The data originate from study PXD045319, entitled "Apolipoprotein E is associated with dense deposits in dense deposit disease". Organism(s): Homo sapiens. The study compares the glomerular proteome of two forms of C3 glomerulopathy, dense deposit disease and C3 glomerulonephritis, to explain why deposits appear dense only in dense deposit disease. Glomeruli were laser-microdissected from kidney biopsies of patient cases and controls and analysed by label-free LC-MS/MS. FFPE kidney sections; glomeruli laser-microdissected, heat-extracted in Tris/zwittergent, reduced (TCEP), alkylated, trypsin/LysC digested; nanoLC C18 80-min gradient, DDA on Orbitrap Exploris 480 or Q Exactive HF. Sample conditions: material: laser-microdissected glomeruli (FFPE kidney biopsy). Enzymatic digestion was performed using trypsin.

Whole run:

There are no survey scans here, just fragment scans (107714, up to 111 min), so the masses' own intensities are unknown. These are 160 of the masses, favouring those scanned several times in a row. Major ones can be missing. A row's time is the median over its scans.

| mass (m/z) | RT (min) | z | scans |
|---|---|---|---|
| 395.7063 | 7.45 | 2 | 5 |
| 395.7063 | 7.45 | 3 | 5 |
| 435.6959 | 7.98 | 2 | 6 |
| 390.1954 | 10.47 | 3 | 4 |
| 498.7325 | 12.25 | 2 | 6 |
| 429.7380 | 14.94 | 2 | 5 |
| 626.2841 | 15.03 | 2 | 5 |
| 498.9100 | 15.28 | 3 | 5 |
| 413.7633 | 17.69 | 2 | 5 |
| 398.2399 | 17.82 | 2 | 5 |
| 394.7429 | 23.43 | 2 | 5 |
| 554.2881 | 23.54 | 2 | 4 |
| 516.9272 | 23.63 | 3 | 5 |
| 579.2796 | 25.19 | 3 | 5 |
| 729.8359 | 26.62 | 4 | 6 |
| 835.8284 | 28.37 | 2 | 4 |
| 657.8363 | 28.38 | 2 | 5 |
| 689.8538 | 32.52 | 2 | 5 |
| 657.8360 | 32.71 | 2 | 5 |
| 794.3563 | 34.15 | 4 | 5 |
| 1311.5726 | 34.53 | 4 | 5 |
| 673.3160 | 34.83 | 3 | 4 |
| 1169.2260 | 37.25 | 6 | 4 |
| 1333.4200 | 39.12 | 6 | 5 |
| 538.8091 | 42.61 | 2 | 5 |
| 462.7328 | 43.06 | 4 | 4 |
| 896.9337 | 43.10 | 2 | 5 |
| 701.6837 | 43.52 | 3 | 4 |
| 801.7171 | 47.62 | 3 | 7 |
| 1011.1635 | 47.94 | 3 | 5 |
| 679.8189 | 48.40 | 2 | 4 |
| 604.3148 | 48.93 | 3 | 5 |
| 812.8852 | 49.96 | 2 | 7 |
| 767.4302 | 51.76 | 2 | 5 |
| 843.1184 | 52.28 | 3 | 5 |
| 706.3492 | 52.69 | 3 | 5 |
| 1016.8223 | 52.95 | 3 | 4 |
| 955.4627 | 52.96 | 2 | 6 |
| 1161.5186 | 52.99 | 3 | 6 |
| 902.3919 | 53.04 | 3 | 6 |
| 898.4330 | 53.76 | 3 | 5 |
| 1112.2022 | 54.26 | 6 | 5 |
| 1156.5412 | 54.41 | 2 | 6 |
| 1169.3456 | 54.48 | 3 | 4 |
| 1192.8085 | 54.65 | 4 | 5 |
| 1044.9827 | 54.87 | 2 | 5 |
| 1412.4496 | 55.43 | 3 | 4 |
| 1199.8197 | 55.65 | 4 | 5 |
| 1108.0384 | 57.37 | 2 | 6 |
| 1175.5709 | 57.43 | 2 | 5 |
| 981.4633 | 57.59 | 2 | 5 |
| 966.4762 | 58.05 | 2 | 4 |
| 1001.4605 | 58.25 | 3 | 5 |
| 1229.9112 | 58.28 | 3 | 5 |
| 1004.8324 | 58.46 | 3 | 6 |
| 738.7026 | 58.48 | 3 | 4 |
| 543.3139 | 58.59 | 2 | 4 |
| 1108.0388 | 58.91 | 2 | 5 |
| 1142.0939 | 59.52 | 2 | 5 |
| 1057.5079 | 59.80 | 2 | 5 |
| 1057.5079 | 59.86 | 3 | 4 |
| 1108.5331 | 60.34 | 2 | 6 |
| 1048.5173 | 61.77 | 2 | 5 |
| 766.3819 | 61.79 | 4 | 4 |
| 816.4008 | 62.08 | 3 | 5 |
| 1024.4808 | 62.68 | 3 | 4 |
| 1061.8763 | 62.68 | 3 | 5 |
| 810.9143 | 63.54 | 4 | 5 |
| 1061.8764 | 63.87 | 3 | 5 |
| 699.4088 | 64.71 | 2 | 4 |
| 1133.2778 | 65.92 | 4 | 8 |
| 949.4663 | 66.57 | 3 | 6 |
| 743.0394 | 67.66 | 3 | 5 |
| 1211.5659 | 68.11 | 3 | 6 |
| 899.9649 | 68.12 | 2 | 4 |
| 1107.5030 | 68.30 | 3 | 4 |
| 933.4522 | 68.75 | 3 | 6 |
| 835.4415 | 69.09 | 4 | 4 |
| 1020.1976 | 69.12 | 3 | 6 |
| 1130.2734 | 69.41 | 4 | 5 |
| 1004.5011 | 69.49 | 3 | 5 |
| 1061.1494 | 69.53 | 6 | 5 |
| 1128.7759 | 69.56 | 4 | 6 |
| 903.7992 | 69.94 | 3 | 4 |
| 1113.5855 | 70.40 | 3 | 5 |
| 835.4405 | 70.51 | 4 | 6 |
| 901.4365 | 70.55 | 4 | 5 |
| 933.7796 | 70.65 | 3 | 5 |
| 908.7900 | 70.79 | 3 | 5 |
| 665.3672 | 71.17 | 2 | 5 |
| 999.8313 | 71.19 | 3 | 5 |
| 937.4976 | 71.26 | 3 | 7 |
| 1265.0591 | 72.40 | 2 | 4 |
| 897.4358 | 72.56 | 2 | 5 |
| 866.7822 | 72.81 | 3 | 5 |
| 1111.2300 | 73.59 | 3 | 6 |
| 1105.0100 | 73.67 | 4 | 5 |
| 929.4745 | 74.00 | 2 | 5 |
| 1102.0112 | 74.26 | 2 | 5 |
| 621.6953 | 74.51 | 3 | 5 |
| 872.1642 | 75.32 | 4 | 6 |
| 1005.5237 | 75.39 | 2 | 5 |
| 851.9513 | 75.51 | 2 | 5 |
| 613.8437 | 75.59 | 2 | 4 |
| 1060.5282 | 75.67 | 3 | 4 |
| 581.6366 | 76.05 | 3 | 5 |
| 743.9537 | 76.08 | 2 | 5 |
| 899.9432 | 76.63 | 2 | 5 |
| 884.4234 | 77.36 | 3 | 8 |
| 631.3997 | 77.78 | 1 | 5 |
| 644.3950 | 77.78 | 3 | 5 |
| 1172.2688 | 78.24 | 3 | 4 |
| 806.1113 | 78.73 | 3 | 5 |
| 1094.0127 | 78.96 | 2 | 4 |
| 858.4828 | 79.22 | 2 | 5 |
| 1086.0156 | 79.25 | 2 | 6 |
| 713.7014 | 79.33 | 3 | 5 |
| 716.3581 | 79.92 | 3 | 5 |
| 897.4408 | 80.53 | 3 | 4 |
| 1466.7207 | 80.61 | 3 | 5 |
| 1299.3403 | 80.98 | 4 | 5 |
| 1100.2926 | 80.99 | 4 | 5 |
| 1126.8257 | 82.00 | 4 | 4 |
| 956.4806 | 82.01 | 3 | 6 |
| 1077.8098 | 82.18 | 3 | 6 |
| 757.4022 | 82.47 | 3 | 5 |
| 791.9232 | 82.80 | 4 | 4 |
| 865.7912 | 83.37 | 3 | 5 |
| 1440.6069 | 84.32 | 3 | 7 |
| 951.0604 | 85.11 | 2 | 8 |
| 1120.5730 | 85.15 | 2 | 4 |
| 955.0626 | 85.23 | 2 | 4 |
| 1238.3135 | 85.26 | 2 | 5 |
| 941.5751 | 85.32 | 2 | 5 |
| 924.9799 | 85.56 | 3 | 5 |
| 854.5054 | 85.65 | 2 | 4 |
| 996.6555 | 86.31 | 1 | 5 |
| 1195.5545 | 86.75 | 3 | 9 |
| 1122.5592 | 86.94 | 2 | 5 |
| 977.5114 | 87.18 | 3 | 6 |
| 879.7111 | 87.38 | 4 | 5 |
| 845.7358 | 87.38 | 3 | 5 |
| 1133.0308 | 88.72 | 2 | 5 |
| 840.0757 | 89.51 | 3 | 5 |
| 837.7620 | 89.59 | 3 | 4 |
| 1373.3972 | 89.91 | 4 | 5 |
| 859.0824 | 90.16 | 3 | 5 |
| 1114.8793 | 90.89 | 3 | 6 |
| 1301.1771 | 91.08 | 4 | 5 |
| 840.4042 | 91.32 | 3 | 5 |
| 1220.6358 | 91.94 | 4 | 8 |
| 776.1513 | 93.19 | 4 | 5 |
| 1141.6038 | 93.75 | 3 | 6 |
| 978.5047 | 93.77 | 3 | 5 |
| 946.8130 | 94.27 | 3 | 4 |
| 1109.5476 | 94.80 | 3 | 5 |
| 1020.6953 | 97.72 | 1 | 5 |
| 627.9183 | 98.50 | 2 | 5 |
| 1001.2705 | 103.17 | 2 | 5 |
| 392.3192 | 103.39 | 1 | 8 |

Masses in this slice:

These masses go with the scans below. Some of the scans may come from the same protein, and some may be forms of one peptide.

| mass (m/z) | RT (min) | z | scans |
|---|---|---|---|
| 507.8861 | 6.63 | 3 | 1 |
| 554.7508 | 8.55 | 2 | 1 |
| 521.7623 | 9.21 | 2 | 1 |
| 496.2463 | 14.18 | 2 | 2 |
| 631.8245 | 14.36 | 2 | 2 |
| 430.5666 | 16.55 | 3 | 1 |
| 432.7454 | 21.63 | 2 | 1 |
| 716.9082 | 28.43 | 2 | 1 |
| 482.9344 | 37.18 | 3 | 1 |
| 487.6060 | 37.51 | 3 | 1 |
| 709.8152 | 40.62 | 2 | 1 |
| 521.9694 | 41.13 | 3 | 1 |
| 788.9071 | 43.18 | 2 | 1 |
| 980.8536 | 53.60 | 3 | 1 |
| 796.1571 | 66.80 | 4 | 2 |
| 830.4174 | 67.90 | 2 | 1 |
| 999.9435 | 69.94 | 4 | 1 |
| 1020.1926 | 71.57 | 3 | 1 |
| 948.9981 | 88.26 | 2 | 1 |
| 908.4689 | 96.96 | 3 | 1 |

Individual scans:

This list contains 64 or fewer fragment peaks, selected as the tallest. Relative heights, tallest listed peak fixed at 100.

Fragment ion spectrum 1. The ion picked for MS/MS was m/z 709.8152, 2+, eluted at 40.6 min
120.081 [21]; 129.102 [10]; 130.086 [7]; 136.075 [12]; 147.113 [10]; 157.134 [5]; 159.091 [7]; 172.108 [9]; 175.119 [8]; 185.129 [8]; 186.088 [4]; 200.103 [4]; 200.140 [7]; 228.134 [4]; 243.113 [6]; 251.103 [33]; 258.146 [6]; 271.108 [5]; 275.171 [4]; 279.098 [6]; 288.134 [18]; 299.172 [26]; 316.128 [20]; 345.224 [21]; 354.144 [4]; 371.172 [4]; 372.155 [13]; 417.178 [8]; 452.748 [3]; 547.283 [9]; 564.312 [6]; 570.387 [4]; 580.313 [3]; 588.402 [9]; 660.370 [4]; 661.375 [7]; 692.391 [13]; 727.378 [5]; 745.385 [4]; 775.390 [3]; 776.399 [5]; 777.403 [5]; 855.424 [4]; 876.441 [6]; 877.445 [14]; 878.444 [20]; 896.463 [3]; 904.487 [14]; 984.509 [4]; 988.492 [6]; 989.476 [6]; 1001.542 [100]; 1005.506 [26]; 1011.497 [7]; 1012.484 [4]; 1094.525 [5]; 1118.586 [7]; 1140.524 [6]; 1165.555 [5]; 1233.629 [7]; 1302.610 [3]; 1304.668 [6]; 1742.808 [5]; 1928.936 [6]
Peak annotations: 120.081 (F immonium) | 129.102 (y1-18) | 130.086 (y1-17) | 136.075 (Y immonium) | 147.113 (y1) | 251.103 (a2) | 258.146 (y2-17) | 275.171 (y2) | 279.098 (b2) | 896.463 (y8) | 1011.497 (y9) | 1140.524 (y10)
Candidate sequences:
1. DYEN[Deamidated]GFGNFVQK - 0.85

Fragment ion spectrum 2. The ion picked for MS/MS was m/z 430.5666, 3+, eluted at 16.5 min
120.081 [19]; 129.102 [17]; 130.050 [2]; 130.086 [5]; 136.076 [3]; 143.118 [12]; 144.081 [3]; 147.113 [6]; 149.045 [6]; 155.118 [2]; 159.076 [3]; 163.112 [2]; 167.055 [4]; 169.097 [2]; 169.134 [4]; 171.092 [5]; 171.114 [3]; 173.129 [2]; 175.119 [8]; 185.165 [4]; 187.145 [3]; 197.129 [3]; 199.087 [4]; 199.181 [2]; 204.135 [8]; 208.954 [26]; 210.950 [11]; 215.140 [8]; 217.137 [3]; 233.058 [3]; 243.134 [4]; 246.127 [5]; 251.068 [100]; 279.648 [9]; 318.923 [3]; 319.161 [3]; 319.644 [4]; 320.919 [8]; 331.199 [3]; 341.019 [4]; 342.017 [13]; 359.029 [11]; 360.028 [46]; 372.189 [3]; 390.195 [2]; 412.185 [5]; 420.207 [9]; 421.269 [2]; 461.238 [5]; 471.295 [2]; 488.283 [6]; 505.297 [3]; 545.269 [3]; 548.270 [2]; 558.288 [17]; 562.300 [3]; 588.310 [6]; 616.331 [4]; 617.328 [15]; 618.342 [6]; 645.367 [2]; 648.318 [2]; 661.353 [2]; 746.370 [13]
Peak annotations: 120.081 (F immonium) | 129.102 (y1-18) | 130.086 (y1-17) | 143.118 (a2) | 147.113 (y1) | 171.114 (b2) | 279.648 (y5^2) | 372.189 (y3-18) | 390.195 (y3) | 461.238 (y4) | 471.295 (b5) | 558.288 (y5)
Candidate sequences:
1. AVKATFNPAQDK - 0.99

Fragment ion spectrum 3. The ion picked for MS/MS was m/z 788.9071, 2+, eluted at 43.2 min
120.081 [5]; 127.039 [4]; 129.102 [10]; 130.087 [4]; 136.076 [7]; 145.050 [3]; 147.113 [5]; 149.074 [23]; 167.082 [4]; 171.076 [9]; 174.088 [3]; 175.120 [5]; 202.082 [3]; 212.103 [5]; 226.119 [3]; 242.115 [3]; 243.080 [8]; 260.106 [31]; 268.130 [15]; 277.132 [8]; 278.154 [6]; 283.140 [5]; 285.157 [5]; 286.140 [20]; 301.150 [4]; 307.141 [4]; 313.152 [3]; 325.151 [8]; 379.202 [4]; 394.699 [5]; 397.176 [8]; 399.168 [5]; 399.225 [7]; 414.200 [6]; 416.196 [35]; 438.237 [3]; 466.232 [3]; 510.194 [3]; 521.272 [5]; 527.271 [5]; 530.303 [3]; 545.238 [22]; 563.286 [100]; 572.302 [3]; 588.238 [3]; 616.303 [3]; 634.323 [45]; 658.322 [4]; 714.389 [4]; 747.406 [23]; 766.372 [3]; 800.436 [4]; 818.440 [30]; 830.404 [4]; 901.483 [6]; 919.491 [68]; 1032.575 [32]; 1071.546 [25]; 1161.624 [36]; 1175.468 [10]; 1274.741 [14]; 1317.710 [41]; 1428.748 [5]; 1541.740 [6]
Peak annotations: 129.102 (y1-18) | 130.087 (y1-17) | 147.113 (y1) | 243.080 (b2-17) | 260.106 (b2) | 268.130 (internal K[Formyl]E-18) | 278.154 (y2) | 285.157 (internal QK[Formyl]) | 286.140 (internal K[Formyl]E) | 379.202 (y3) | 399.168 (b3-17) | 399.225 (internal K[Formyl]EI) | 414.200 (internal QK[Formyl]E) | 416.196 (b3) | 466.232 (y4) | 545.238 (b4) | 563.286 (y5) | 572.302 (y11-18^2) | 634.323 (y6) | 658.322 (b5) | 747.406 (y7) | 800.436 (y8-18) | 818.440 (y8) | 830.404 (b7) | 901.483 (y9-18) | 919.491 (y9) | 1032.575 (y10) | 1161.624 (y11) | 1317.710 (y12) | 1428.748 (y13-17)
Candidate sequences:
1. MQK[Formyl]EITALAPSTMK - 0.90

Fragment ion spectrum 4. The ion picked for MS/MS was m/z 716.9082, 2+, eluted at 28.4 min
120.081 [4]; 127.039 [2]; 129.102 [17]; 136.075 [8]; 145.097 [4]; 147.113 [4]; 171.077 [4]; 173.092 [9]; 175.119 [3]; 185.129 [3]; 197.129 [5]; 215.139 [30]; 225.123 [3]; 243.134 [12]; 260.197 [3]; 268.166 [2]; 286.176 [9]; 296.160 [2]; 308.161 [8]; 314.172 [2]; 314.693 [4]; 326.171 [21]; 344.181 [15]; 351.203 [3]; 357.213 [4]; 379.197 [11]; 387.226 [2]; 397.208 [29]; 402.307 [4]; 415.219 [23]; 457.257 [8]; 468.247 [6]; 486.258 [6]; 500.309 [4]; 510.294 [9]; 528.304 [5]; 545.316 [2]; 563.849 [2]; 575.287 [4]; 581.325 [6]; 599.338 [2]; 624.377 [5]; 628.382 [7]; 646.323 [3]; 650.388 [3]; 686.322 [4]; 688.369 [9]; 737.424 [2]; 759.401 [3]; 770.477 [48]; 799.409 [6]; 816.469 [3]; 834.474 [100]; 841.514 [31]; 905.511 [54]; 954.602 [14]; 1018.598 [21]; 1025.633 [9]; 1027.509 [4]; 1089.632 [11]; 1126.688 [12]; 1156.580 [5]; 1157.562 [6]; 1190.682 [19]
Peak annotations: 129.102 (y1-18) | 145.097 (internal TA-28) | 147.113 (y1) | 173.092 (internal TA) | 185.129 (internal AL) | 215.139 (a2) | 225.123 (b2-18) | 243.134 (b2) | 260.197 (y2) | 268.166 (internal ITA-18) | 286.176 (internal ITA) | 326.171 (b3-18) | 344.181 (b3) | 357.213 (internal TALA) | 387.226 (a4) | 397.208 (b4-18) | 402.307 (y3) | 415.219 (b4) | 500.309 (a5) | 510.294 (b5-18) | 528.304 (b5) | 545.316 (y10^2) | 575.287 (internal PSTM[Oxidation]K[Methyl]) | 581.325 (b6-18) | 599.338 (b6) | 650.388 (y5) | 688.369 (internal PSTM[Oxidation]K[Methyl]I) | 737.424 (y6) | 770.477 (y7-64) | 816.469 (y7-18) | 834.474 (y7) | 841.514 (y8-64) | 905.511 (y8) | 954.602 (y9-64) | 1018.598 (y9) | 1025.633 (y10-64) | 1089.632 (y10) | 1126.688 (y11-64) | 1190.682 (y11)
Candidate sequences:
1. EITALAPSTM[Oxidation]K[Methyl]IK - 0.90

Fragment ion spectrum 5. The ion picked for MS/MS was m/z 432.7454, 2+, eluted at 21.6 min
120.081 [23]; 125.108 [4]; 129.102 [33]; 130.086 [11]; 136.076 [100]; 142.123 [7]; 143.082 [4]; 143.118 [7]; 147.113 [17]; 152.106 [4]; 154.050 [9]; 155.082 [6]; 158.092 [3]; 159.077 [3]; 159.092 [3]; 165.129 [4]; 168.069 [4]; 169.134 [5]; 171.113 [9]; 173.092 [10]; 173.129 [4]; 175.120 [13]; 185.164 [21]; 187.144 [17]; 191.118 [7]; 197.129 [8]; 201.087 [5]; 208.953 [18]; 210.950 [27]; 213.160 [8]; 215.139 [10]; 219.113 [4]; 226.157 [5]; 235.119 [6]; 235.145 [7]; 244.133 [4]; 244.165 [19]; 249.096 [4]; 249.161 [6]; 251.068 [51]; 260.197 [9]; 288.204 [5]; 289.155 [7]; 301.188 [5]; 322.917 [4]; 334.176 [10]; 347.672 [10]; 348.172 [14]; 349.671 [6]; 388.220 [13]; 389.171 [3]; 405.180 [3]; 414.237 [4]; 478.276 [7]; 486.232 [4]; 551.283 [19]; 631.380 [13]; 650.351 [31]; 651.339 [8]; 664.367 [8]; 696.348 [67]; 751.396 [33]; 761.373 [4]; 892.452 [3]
Peak annotations: 129.102 (y1-18) | 130.086 (y1-17) | 136.076 (Y immonium) | 147.113 (y1) | 187.144 (a2) | 197.129 (b2-18) | 215.139 (b2) | 226.157 (y2-18) | 244.165 (y2) | 301.188 (y3) | 388.220 (y4) | 405.180 (internal YSGP) | 551.283 (y5) | 650.351 (y6) | 751.396 (y7)
Candidate sequences:
1. LTVYSGPK - 0.99

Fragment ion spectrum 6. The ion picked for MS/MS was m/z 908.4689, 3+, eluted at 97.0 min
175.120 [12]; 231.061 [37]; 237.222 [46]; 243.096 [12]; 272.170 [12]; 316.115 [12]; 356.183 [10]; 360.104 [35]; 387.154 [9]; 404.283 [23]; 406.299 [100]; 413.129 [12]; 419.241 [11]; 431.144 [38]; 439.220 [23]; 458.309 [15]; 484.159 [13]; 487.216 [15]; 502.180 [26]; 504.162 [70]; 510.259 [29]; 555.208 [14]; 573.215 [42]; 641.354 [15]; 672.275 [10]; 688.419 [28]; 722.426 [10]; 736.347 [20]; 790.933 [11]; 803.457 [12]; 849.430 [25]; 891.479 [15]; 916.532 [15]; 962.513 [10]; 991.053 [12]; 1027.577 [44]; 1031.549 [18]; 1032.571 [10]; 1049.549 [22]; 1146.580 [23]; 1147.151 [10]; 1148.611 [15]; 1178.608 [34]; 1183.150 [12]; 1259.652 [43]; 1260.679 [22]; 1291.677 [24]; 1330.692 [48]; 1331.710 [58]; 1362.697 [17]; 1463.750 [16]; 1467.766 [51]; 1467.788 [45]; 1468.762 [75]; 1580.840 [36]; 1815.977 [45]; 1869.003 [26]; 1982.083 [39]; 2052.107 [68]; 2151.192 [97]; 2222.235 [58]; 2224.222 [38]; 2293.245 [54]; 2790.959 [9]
Peak annotations: 175.120 (y1) | 231.061 (b2) | 316.115 (internal DEA) | 360.104 (b3) | 387.154 (internal DEAA) | 413.129 (b4-18) | 431.144 (b4) | 458.309 (y4) | 484.159 (b5-18) | 502.180 (b5) | 555.208 (b6-18) | 573.215 (b6) | 672.275 (b7) | 688.419 (y6) | 790.933 (y14^2) | 803.457 (y7) | 916.532 (y8) | 991.053 (y18^2) | 1031.549 (y9) | 1146.580 (y10) | 1147.151 (y22^2) | 1259.652 (y11) | 1330.692 (y12) | 1467.766 (y13) | 1468.762 (y13+i) | 1580.840 (y14) | 2052.107 (y19) | 2151.192 (y20) | 2222.235 (y21) | 2293.245 (y22)
Candidate sequences:
1. DDEAAAVALSSLIHALDDLDMVAIVR - 0.99

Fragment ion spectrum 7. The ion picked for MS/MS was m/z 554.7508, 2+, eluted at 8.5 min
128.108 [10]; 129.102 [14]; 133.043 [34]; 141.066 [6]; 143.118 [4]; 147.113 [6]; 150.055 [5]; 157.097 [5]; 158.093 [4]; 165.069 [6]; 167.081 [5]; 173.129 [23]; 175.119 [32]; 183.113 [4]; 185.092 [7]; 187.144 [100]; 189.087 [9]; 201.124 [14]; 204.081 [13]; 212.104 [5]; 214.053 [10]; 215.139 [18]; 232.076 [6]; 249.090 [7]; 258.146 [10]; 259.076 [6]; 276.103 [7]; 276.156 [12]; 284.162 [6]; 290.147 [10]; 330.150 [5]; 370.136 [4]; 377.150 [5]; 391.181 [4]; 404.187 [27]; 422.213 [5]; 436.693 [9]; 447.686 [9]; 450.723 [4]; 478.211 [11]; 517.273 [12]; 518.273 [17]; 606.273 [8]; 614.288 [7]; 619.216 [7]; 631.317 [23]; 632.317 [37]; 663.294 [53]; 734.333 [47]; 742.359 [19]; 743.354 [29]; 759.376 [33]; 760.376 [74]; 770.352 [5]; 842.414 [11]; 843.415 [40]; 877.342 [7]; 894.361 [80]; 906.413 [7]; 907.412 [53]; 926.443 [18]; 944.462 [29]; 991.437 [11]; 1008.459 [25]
Peak annotations: 129.102 (y1-18) | 133.043 (C(cam) immonium) | 147.113 (y1) | 187.144 (a2) | 215.139 (b2) | 258.146 (y2-18) | 276.156 (y2) | 391.181 (y3) | 447.686 (y9^2) | 478.211 (y4) | 606.273 (y6) | 663.294 (y7) | 734.333 (y8) | 877.342 (y9-17) | 894.361 (y9)
Candidate sequences:
1. TLC[Carbamidomethyl]AGGASDEK - 0.99

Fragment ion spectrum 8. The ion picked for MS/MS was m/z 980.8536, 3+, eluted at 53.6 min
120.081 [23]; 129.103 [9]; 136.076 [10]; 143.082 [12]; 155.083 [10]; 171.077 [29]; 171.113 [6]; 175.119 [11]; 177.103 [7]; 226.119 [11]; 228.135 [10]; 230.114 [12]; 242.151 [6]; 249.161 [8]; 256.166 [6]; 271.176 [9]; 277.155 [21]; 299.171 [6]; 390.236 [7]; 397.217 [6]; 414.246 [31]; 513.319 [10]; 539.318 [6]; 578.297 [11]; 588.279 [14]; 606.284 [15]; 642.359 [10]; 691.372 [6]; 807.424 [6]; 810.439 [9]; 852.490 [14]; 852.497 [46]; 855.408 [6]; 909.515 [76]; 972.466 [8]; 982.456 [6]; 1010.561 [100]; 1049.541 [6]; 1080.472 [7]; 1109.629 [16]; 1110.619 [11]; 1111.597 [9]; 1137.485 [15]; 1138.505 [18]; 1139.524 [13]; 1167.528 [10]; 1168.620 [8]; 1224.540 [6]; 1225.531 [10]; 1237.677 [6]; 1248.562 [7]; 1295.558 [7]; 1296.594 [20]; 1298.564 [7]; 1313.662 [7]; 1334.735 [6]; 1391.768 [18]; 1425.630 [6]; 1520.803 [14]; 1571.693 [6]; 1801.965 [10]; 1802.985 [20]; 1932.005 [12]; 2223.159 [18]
Peak annotations: 136.076 (Y immonium) | 143.082 (internal AA) | 155.083 (internal GP) | 171.113 (b2) | 175.119 (y1) | 226.119 (internal PQ) | 228.135 (b3) | 249.161 (internal YI-28) | 271.176 (a4) | 277.155 (internal YI) | 299.171 (b4) | 397.217 (y4-17) | 414.246 (y4) | 513.319 (y5) | 578.297 (a7) | 588.279 (b7-18) | 606.284 (b7) | 642.359 (y6) | 852.497 (y8) | 909.515 (y9) | 1010.561 (y10) | 1109.629 (y11) | 1111.597 (y21^2) | 1237.677 (y12) | 1334.735 (y13) | 1391.768 (y14) | 1520.803 (y15) | 1801.965 (y18)
Candidate sequences:
1. IGGAGSYIYEKPLAEGPQVTGPIEVPAAR - 0.99

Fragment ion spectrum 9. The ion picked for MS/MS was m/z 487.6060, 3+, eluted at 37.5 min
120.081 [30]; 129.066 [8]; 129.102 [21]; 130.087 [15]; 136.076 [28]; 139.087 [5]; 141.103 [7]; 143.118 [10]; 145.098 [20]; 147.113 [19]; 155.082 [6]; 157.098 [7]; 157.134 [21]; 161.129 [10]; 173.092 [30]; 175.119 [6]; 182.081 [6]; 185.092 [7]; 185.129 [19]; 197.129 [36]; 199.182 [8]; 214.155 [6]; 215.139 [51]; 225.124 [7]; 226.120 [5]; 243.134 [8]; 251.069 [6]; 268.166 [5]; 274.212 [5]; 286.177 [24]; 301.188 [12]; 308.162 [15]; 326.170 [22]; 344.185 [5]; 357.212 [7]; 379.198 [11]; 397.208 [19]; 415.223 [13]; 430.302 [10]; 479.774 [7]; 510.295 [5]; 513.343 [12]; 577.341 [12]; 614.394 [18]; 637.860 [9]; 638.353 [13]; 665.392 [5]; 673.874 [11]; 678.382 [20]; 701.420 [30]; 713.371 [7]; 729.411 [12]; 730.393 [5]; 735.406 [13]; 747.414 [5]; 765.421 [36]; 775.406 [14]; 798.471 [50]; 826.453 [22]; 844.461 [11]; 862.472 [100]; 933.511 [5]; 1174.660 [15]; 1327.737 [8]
Compared with scan 4, this peptide measures about 27.99 Da heavier. Recurring here: that scan's b2, b3, b4 and y1. Moved by the same mass: that scan's y3 to 430.302, y5 to 678.382, y6 to 765.421, y7 to 862.472, y8 to 933.511.
Peak annotations: 129.102 (y1-18) | 130.087 (y1-17) | 143.118 (K(ac) immonium) | 147.113 (y1) | 215.139 (a2) | 225.124 (b2-18) | 243.134 (b2) | 268.166 (internal ITA-18) | 286.177 (internal ITA) | 326.170 (b3-18) | 344.185 (b3) | 357.212 (internal TALA) | 397.208 (b4-18) | 415.223 (b4) | 430.302 (y3) | 510.295 (b5-18) | 513.343 (y4-64) | 577.341 (y4) | 614.394 (y5-64) | 678.382 (y5) | 701.420 (y6-64) | 747.414 (y6-18) | 765.421 (y6) | 798.471 (y7-64) | 844.461 (y7-18) | 862.472 (y7) | 933.511 (y8)
Candidate sequences:
1. EITALAPSTM[Oxidation]K[Acetyl]IK - 0.90

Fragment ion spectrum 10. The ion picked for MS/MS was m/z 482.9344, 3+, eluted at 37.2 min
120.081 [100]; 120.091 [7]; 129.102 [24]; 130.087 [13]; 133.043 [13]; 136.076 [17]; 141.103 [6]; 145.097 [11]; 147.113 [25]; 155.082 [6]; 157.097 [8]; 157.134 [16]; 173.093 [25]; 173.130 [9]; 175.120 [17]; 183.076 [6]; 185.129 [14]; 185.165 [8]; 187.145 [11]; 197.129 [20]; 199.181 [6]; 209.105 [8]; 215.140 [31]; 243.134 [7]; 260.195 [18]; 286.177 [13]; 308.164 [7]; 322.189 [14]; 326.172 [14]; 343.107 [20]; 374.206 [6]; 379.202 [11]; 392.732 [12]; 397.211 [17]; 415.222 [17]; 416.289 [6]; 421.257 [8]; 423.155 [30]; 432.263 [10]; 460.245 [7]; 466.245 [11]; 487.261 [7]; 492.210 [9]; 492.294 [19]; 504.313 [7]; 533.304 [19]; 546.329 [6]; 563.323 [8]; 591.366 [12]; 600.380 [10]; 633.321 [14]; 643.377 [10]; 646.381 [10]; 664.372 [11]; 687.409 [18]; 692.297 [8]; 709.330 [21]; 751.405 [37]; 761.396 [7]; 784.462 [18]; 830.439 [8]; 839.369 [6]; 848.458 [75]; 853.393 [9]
Against scan 4, this peptide measures about 13.98 Da heavier. The peaks in common include scan 4's b2, b4, y1 and y2. Moved by the same mass: that scan's y3 to 416.289, y5 to 664.372, y6 to 751.405, y7 to 848.458.
Peak annotations: 129.102 (y1-18) | 130.087 (y1-17) | 147.113 (y1) | 215.140 (a2) | 243.134 (b2) | 260.195 (y2) | 286.177 (internal ITA) | 326.172 (b3-18) | 397.211 (b4-18) | 415.222 (b4) | 416.289 (y3) | 492.210 (internal STM[Oxidation]K[Formyl]) | 563.323 (y4) | 664.372 (y5) | 687.409 (y6-64) | 751.405 (y6) | 784.462 (y7-64) | 830.439 (y7-18) | 848.458 (y7)
Candidate sequences:
1. EITALAPSTM[Oxidation]K[Formyl]IK - 0.90

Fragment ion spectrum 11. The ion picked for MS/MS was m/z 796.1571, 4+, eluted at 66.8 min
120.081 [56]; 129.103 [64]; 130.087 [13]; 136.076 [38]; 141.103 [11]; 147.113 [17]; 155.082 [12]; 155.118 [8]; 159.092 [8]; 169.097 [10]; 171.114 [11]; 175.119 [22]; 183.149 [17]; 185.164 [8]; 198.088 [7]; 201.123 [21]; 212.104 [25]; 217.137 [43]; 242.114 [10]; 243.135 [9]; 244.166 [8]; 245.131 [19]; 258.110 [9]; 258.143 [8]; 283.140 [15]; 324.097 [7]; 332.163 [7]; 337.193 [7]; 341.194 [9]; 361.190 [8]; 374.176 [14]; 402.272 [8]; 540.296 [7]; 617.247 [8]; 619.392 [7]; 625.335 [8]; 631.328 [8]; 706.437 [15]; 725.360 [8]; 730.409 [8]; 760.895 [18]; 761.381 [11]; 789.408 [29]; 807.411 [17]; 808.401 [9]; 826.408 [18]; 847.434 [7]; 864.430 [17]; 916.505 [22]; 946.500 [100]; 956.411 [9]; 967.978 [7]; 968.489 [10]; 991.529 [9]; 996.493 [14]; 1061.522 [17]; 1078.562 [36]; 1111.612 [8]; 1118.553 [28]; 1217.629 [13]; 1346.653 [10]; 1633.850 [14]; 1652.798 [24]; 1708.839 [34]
Peak annotations: no ion series assigned
Candidate sequences: no reliable match

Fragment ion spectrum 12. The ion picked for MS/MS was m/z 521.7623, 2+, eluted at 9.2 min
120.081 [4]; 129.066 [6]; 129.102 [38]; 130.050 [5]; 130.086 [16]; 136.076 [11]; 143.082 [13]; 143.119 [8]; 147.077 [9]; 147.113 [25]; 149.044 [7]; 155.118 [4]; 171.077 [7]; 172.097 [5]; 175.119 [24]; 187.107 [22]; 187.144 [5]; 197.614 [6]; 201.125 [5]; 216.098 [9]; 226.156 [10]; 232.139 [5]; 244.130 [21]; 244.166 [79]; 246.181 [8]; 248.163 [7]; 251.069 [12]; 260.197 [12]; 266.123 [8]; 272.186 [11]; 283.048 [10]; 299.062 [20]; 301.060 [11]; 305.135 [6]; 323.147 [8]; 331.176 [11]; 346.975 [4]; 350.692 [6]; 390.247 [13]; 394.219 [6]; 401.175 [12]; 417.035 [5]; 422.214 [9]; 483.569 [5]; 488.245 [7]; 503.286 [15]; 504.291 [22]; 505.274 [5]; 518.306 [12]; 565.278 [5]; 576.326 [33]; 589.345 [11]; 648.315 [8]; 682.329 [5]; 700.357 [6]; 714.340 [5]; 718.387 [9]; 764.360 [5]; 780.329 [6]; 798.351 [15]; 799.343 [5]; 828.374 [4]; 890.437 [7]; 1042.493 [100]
Peak annotations: 129.102 (y1-18) | 130.086 (y1-17) | 147.113 (y1) | 216.098 (b2) | 246.181 (y2) | 714.340 (y6) | 780.329 (b7-17)
Candidate sequences:
1. QSIHDSEVK - 0.90

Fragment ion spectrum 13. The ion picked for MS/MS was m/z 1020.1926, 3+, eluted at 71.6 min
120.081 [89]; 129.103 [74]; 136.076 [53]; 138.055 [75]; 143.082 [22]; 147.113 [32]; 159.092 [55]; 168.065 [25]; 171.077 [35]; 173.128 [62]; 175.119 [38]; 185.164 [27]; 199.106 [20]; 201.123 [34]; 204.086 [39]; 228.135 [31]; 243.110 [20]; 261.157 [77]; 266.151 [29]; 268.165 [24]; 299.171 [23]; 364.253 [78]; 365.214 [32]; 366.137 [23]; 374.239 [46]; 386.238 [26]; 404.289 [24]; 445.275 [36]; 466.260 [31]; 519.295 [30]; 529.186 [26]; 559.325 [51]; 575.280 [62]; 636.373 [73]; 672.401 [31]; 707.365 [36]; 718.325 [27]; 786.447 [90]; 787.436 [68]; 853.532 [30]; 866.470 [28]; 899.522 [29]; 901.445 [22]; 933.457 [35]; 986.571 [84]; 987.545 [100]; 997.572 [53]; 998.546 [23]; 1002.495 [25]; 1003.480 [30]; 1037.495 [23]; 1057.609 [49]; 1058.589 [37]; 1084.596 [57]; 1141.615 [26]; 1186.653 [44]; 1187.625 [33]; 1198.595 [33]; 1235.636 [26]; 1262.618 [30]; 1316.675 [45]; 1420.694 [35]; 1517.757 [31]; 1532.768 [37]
Peak annotations: 120.081 (F immonium) | 129.103 (y1-18) | 147.113 (y1) | 173.128 (a2) | 201.123 (b2) | 243.110 (internal GGQ) | 261.157 (y2) | 266.151 (internal PPA) | 268.165 (internal PAV) | 299.171 (internal LNA) | 374.239 (y3) | 445.275 (y4) | 466.260 (b5) | 559.325 (y5) | 672.401 (y6) | 787.436 (y7) | 987.545 (y9) | 1058.589 (y10) | 1084.596 (b11) | 1187.625 (y11) | 1316.675 (y12) | 1420.694 (y28-18^2) | 1532.768 (y14)
Candidate sequences:
1. TVPPAVTGITFLSGGQSEEEASIN[Deamidated]LNAINK - 0.55

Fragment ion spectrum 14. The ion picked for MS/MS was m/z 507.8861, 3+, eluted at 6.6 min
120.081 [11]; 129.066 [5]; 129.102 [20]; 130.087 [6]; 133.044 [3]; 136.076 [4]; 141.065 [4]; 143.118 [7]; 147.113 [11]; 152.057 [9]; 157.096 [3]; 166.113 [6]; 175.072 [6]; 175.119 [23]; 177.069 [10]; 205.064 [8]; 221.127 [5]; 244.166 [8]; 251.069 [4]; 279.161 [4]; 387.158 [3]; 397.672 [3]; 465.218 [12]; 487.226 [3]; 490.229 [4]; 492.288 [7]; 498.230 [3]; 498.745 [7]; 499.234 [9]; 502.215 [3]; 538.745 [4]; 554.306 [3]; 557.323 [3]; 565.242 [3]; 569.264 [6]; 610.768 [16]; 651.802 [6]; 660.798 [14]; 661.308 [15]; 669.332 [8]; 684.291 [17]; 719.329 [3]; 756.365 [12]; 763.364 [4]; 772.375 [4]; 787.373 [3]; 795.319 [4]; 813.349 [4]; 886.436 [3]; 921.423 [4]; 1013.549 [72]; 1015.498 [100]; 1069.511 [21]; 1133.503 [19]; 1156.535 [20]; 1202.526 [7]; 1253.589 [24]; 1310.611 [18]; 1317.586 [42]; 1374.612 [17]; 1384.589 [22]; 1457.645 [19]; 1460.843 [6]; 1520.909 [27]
Peak annotations: 141.065 (b2-64) | 166.113 (y2^2) | 175.119 (y1) | 177.069 (a2) | 205.064 (b2) | 279.161 (y4^2) | 502.215 (parent-17^3) | 538.745 (y9^2) | 557.323 (y4) | 610.768 (y11^2) | 669.332 (y5-17) | 1133.503 (y10) | 1156.535 (y11-64) | 1202.526 (y11-18) | 1253.589 (y12-64) | 1310.611 (y13-64) | 1317.586 (y12) | 1374.612 (y13)
Candidate sequences:
1. M[Oxidation]GPSGGEGM[Oxidation]EPERR - 0.99

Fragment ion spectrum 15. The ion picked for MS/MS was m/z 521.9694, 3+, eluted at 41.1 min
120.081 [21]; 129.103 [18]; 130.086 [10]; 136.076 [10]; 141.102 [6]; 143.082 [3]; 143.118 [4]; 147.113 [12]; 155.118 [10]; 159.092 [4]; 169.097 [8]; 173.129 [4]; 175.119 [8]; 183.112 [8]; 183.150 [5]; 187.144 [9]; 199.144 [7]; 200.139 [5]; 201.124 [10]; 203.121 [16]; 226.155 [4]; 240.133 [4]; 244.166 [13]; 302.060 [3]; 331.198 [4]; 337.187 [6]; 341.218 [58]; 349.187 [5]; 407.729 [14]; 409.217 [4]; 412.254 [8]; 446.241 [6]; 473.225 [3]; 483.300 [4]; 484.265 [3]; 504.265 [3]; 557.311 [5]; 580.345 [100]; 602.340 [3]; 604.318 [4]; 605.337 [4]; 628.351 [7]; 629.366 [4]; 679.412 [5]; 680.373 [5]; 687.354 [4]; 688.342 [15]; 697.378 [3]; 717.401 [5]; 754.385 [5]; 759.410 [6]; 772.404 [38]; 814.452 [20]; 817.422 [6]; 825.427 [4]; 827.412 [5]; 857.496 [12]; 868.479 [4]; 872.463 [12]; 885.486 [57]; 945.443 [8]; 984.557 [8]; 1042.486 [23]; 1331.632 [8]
Peak annotations: 129.103 (y1-18) | 130.086 (y1-17) | 141.102 (internal PA-28) | 143.082 (internal AA) | 147.113 (y1) | 169.097 (internal PA) | 173.129 (internal SL-28) | 183.112 (internal SL-18) | 201.124 (internal SL) | 226.155 (b2) | 240.133 (internal PAA) | 244.166 (y2) | 337.187 (internal PAAP) | 341.218 (y3) | 349.187 (b7-18^2) | 412.254 (y4) | 484.265 (b10-17^2) | 557.311 (b5) | 580.345 (y6) | 628.351 (b6) | 679.412 (y7) | 697.378 (b7-18) | 754.385 (b8-18) | 772.404 (b8) | 857.496 (a9) | 885.486 (b9) | 984.557 (b10)
Candidate sequences:
1. KPMSLASGLVPAAPPK - 0.99

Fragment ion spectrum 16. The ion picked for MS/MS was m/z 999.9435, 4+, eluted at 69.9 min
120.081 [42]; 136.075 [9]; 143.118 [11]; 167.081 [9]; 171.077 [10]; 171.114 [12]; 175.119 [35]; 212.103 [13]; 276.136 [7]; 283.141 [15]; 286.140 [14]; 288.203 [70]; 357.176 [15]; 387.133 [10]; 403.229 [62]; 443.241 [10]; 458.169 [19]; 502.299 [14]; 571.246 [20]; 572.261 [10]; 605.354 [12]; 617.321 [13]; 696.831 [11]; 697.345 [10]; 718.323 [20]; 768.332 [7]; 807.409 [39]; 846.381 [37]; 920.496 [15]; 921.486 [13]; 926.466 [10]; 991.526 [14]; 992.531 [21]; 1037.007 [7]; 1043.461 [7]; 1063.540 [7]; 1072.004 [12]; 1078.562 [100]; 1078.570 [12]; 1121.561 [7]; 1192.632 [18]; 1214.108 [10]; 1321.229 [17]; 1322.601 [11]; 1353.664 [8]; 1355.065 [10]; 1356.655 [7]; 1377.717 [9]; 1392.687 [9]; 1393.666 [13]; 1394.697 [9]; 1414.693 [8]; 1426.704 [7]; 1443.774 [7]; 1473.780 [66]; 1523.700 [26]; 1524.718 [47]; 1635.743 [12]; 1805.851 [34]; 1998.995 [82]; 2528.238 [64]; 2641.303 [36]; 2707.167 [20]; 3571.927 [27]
Peak annotations: 120.081 (F immonium) | 175.119 (y1) | 288.203 (y2) | 387.133 (b3) | 403.229 (y3) | 458.169 (b4) | 502.299 (y4) | 571.246 (b5) | 617.321 (y5) | 718.323 (b6) | 768.332 (y6) | 846.381 (b7) | 1043.461 (y8) | 1072.004 (y18^2) | 1805.851 (y31^2) | 2707.167 (y23)
Candidate sequences:
1. C[Carbamidomethyl]PEALFQPSFLGMESC[Carbamidomethyl]GIHETTFNSIM[Oxidation]KC[Trioxidation]DVDIR - 0.40

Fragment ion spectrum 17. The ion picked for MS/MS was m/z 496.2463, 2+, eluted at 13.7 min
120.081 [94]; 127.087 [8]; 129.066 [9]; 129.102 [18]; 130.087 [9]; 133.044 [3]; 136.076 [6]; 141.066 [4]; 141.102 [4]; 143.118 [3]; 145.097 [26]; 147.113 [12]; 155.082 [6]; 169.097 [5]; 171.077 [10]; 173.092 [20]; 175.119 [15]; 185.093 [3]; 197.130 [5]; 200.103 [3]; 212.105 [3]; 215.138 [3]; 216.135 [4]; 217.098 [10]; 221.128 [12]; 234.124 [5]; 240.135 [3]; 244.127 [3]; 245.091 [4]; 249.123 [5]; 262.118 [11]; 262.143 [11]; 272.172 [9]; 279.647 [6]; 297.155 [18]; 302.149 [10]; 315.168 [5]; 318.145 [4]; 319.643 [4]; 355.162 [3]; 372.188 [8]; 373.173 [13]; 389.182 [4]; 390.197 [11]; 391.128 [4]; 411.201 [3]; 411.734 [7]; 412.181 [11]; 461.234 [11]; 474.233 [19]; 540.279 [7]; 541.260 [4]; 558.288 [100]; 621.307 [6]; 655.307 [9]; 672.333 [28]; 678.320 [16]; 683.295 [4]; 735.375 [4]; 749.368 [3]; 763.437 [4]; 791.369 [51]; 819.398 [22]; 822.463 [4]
Compared with scan 2, the neutral mass is about 298.20 Da lighter. The peaks in common include scan 2's y1, y3, y4, y5 and y5^2. Moved by the same mass: that scan's b5 to 173.092 (b2 here).
Peak annotations: 120.081 (F immonium) | 129.102 (y1-18) | 130.087 (y1-17) | 141.102 (internal PA-28) | 145.097 (a2) | 147.113 (y1) | 155.082 (b2-18) | 169.097 (internal PA) | 173.092 (b2) | 200.103 (internal AQ) | 212.105 (internal NP) | 221.128 (internal TF-28) | 234.124 (internal FN-28) | 244.127 (y2-18) | 249.123 (internal TF) | 262.118 (internal FN) | 262.143 (y2) | 279.647 (y5^2) | 297.155 (internal PAQ) | 302.149 (b3-18) | 372.188 (y3-18) | 373.173 (y3-17) | 390.197 (y3) | 411.201 (internal NPAQ) | 412.181 (internal PAQD) | 461.234 (y4) | 540.279 (y5-18) | 541.260 (y5-17) | 558.288 (y5) | 655.307 (y6-17) | 672.333 (y6) | 819.398 (y7)
Candidate sequences:
1. ATFNPAQDK - 0.99

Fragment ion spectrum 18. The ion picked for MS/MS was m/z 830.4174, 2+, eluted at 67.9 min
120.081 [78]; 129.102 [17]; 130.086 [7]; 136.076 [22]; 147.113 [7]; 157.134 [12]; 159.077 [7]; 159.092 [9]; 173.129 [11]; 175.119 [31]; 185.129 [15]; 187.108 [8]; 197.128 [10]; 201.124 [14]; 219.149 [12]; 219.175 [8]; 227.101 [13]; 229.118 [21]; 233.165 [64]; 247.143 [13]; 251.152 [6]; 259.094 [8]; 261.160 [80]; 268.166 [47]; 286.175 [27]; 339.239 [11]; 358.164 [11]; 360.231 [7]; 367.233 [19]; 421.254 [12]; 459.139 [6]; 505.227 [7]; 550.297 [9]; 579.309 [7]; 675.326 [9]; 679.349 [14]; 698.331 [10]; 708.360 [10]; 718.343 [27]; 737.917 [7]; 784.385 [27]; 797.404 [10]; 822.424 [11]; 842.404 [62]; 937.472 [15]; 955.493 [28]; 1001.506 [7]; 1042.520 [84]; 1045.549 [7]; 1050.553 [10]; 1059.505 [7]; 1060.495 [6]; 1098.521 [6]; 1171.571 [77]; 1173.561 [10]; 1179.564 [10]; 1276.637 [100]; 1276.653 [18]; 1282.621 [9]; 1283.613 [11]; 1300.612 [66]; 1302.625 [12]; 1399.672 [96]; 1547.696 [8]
Peak annotations: 120.081 (F immonium) | 136.076 (Y immonium) | 173.129 (internal SI-28) | 175.119 (y1) | 201.124 (internal SI) | 219.149 (internal FV-28) | 229.118 (internal VE) | 233.165 (a2) | 247.143 (internal FV) | 259.094 (internal EE) | 261.160 (b2) | 358.164 (internal VEE) | 360.231 (b3) | 421.254 (y3) | 505.227 (internal FVEE) | 550.297 (y4) | 679.349 (y5) | 842.404 (y6) | 937.472 (y7-18) | 955.493 (y7) | 1042.520 (y8) | 1171.571 (y9) | 1300.612 (y10) | 1399.672 (y11)
Candidate sequences:
1. IFVEESIYEEFVR - 0.99

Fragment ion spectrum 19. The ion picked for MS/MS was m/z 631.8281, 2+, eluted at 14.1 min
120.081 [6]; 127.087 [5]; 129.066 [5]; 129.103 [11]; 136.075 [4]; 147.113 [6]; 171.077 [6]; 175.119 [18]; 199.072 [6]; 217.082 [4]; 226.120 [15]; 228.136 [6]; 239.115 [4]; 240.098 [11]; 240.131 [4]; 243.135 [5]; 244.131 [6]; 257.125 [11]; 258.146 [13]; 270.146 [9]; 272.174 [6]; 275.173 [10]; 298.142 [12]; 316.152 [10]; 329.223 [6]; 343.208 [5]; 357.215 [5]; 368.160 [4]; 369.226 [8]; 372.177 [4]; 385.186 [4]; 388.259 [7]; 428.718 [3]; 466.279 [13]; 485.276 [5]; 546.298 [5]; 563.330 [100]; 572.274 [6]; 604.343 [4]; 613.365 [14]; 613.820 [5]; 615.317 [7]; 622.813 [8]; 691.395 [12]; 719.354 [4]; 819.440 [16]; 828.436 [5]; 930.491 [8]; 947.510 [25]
Peak annotations: 175.119 (y1) | 199.072 (b2-18) | 217.082 (b2) | 226.120 (internal QP) | 228.136 (internal VQ) | 257.125 (internal QQ) | 272.174 (y2) | 298.142 (b3-18) | 316.152 (b3) | 369.226 (y3) | 385.186 (internal QQQ) | 466.279 (y4) | 546.298 (y5-17) | 563.330 (y5) | 572.274 (b5) | 622.813 (parent-18^2) | 691.395 (y6) | 819.440 (y7) | 930.491 (y8-17) | 947.510 (y8)
Candidate sequences:
1. [Acetyl]-SSVQQQPPPPR - 0.99

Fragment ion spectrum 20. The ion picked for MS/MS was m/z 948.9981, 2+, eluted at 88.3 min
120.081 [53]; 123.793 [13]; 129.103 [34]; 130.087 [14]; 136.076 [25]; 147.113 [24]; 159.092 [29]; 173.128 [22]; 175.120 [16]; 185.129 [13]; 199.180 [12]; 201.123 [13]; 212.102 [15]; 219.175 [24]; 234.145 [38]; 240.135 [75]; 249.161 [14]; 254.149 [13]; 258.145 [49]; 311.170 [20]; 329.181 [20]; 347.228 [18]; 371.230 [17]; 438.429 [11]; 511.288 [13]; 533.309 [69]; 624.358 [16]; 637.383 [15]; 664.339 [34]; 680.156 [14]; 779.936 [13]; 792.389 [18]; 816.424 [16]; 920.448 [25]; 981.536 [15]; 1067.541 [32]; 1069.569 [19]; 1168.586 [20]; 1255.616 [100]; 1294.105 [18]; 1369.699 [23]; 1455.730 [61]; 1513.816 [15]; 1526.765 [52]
Peak annotations: 120.081 (F immonium) | 129.103 (y1-18) | 130.087 (y1-17) | 147.113 (y1) | 159.092 (W immonium) | 173.128 (internal SI-28) | 185.129 (internal LA) | 201.123 (internal SI) | 234.145 (y2) | 240.135 (b3-18) | 258.145 (b3) | 347.228 (y3) | 371.230 (b4) | 511.288 (b6-18) | 533.309 (y4) | 1067.541 (y8) | 1168.586 (y9) | 1255.616 (y10) | 1455.730 (y12) | 1526.765 (y13)
Candidate sequences:
1. GSILASLSTFQQMWISK - 0.99

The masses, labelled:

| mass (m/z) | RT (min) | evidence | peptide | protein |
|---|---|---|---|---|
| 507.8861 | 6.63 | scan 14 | M[Oxidation]GPSGGEGM[Oxidation]EPERR | LASP1 |
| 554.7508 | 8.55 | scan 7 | TLC[Carbamidomethyl]AGGASDEK | PODXL |
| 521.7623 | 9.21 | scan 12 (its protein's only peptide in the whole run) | QSIHDSEVK | WDR64 (rests on one peptide) |
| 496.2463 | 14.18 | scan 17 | ATFNPAQDK | PODXL |
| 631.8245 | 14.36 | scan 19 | [Acetyl]-SSVQQQPPPPR | WASL |
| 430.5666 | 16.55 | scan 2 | AVKATFNPAQDK | PODXL |
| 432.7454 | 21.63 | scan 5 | LTVYSGPK | ITGA8 |
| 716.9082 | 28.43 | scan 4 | EITALAPSTM[Oxidation]K[Methyl]IK | ACTG1 (or a close relative) |
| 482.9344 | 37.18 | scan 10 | EITALAPSTM[Oxidation]K[Formyl]IK | ACTG1 (or a close relative) |
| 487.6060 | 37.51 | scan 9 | EITALAPSTM[Oxidation]K[Acetyl]IK | ACTG1 (or a close relative) |
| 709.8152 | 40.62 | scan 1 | DYEN[Deamidated]GFGNFVQK | FGL1 |
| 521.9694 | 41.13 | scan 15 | KPMSLASGLVPAAPPK | MAP4 |
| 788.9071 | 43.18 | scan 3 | MQK[Formyl]EITALAPSTMK | ACTG1 (or a close relative) |
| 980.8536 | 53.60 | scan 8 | IGGAGSYIYEKPLAEGPQVTGPIEVPAAR | CRIP2 |
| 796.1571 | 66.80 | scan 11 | unknown | - |
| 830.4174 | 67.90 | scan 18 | IFVEESIYEEFVR | ALDH1A2 |
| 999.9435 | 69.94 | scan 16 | C[Carbamidomethyl]PEALFQPSFLGMESC[Carbamidomethyl]GIHETTFNSIM[Oxidation]KC[Trioxidation]DVDIR (only a guess) | ACTG1 (or a close relative), if the peptide is right |
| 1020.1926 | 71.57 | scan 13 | TVPPAVTGITFLSGGQSEEEASIN[Deamidated]LNAINK (uncertain) | ALDOA, if the peptide is right |
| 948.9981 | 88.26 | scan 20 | GSILASLSTFQQMWISK | ACTG1 (or a close relative) |
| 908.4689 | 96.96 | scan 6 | DDEAAAVALSSLIHALDDLDMVAIVR | XRCC5 |

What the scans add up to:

- Scans 2, 7 and 17: 3 peptides of Podocalyxin (PODXL, O00592). These scans cover residues 365-375 and 383-394 of its 558 residues.
- Scans 3, 4, 9, 10 and 20: 3 peptides of Actin, cytoplasmic 2 (ACTG1, P63261). These scans cover residues 313-328 and 343-359 of its 375 residues. Each could also come from a close relative. Scan 16 may belong here too.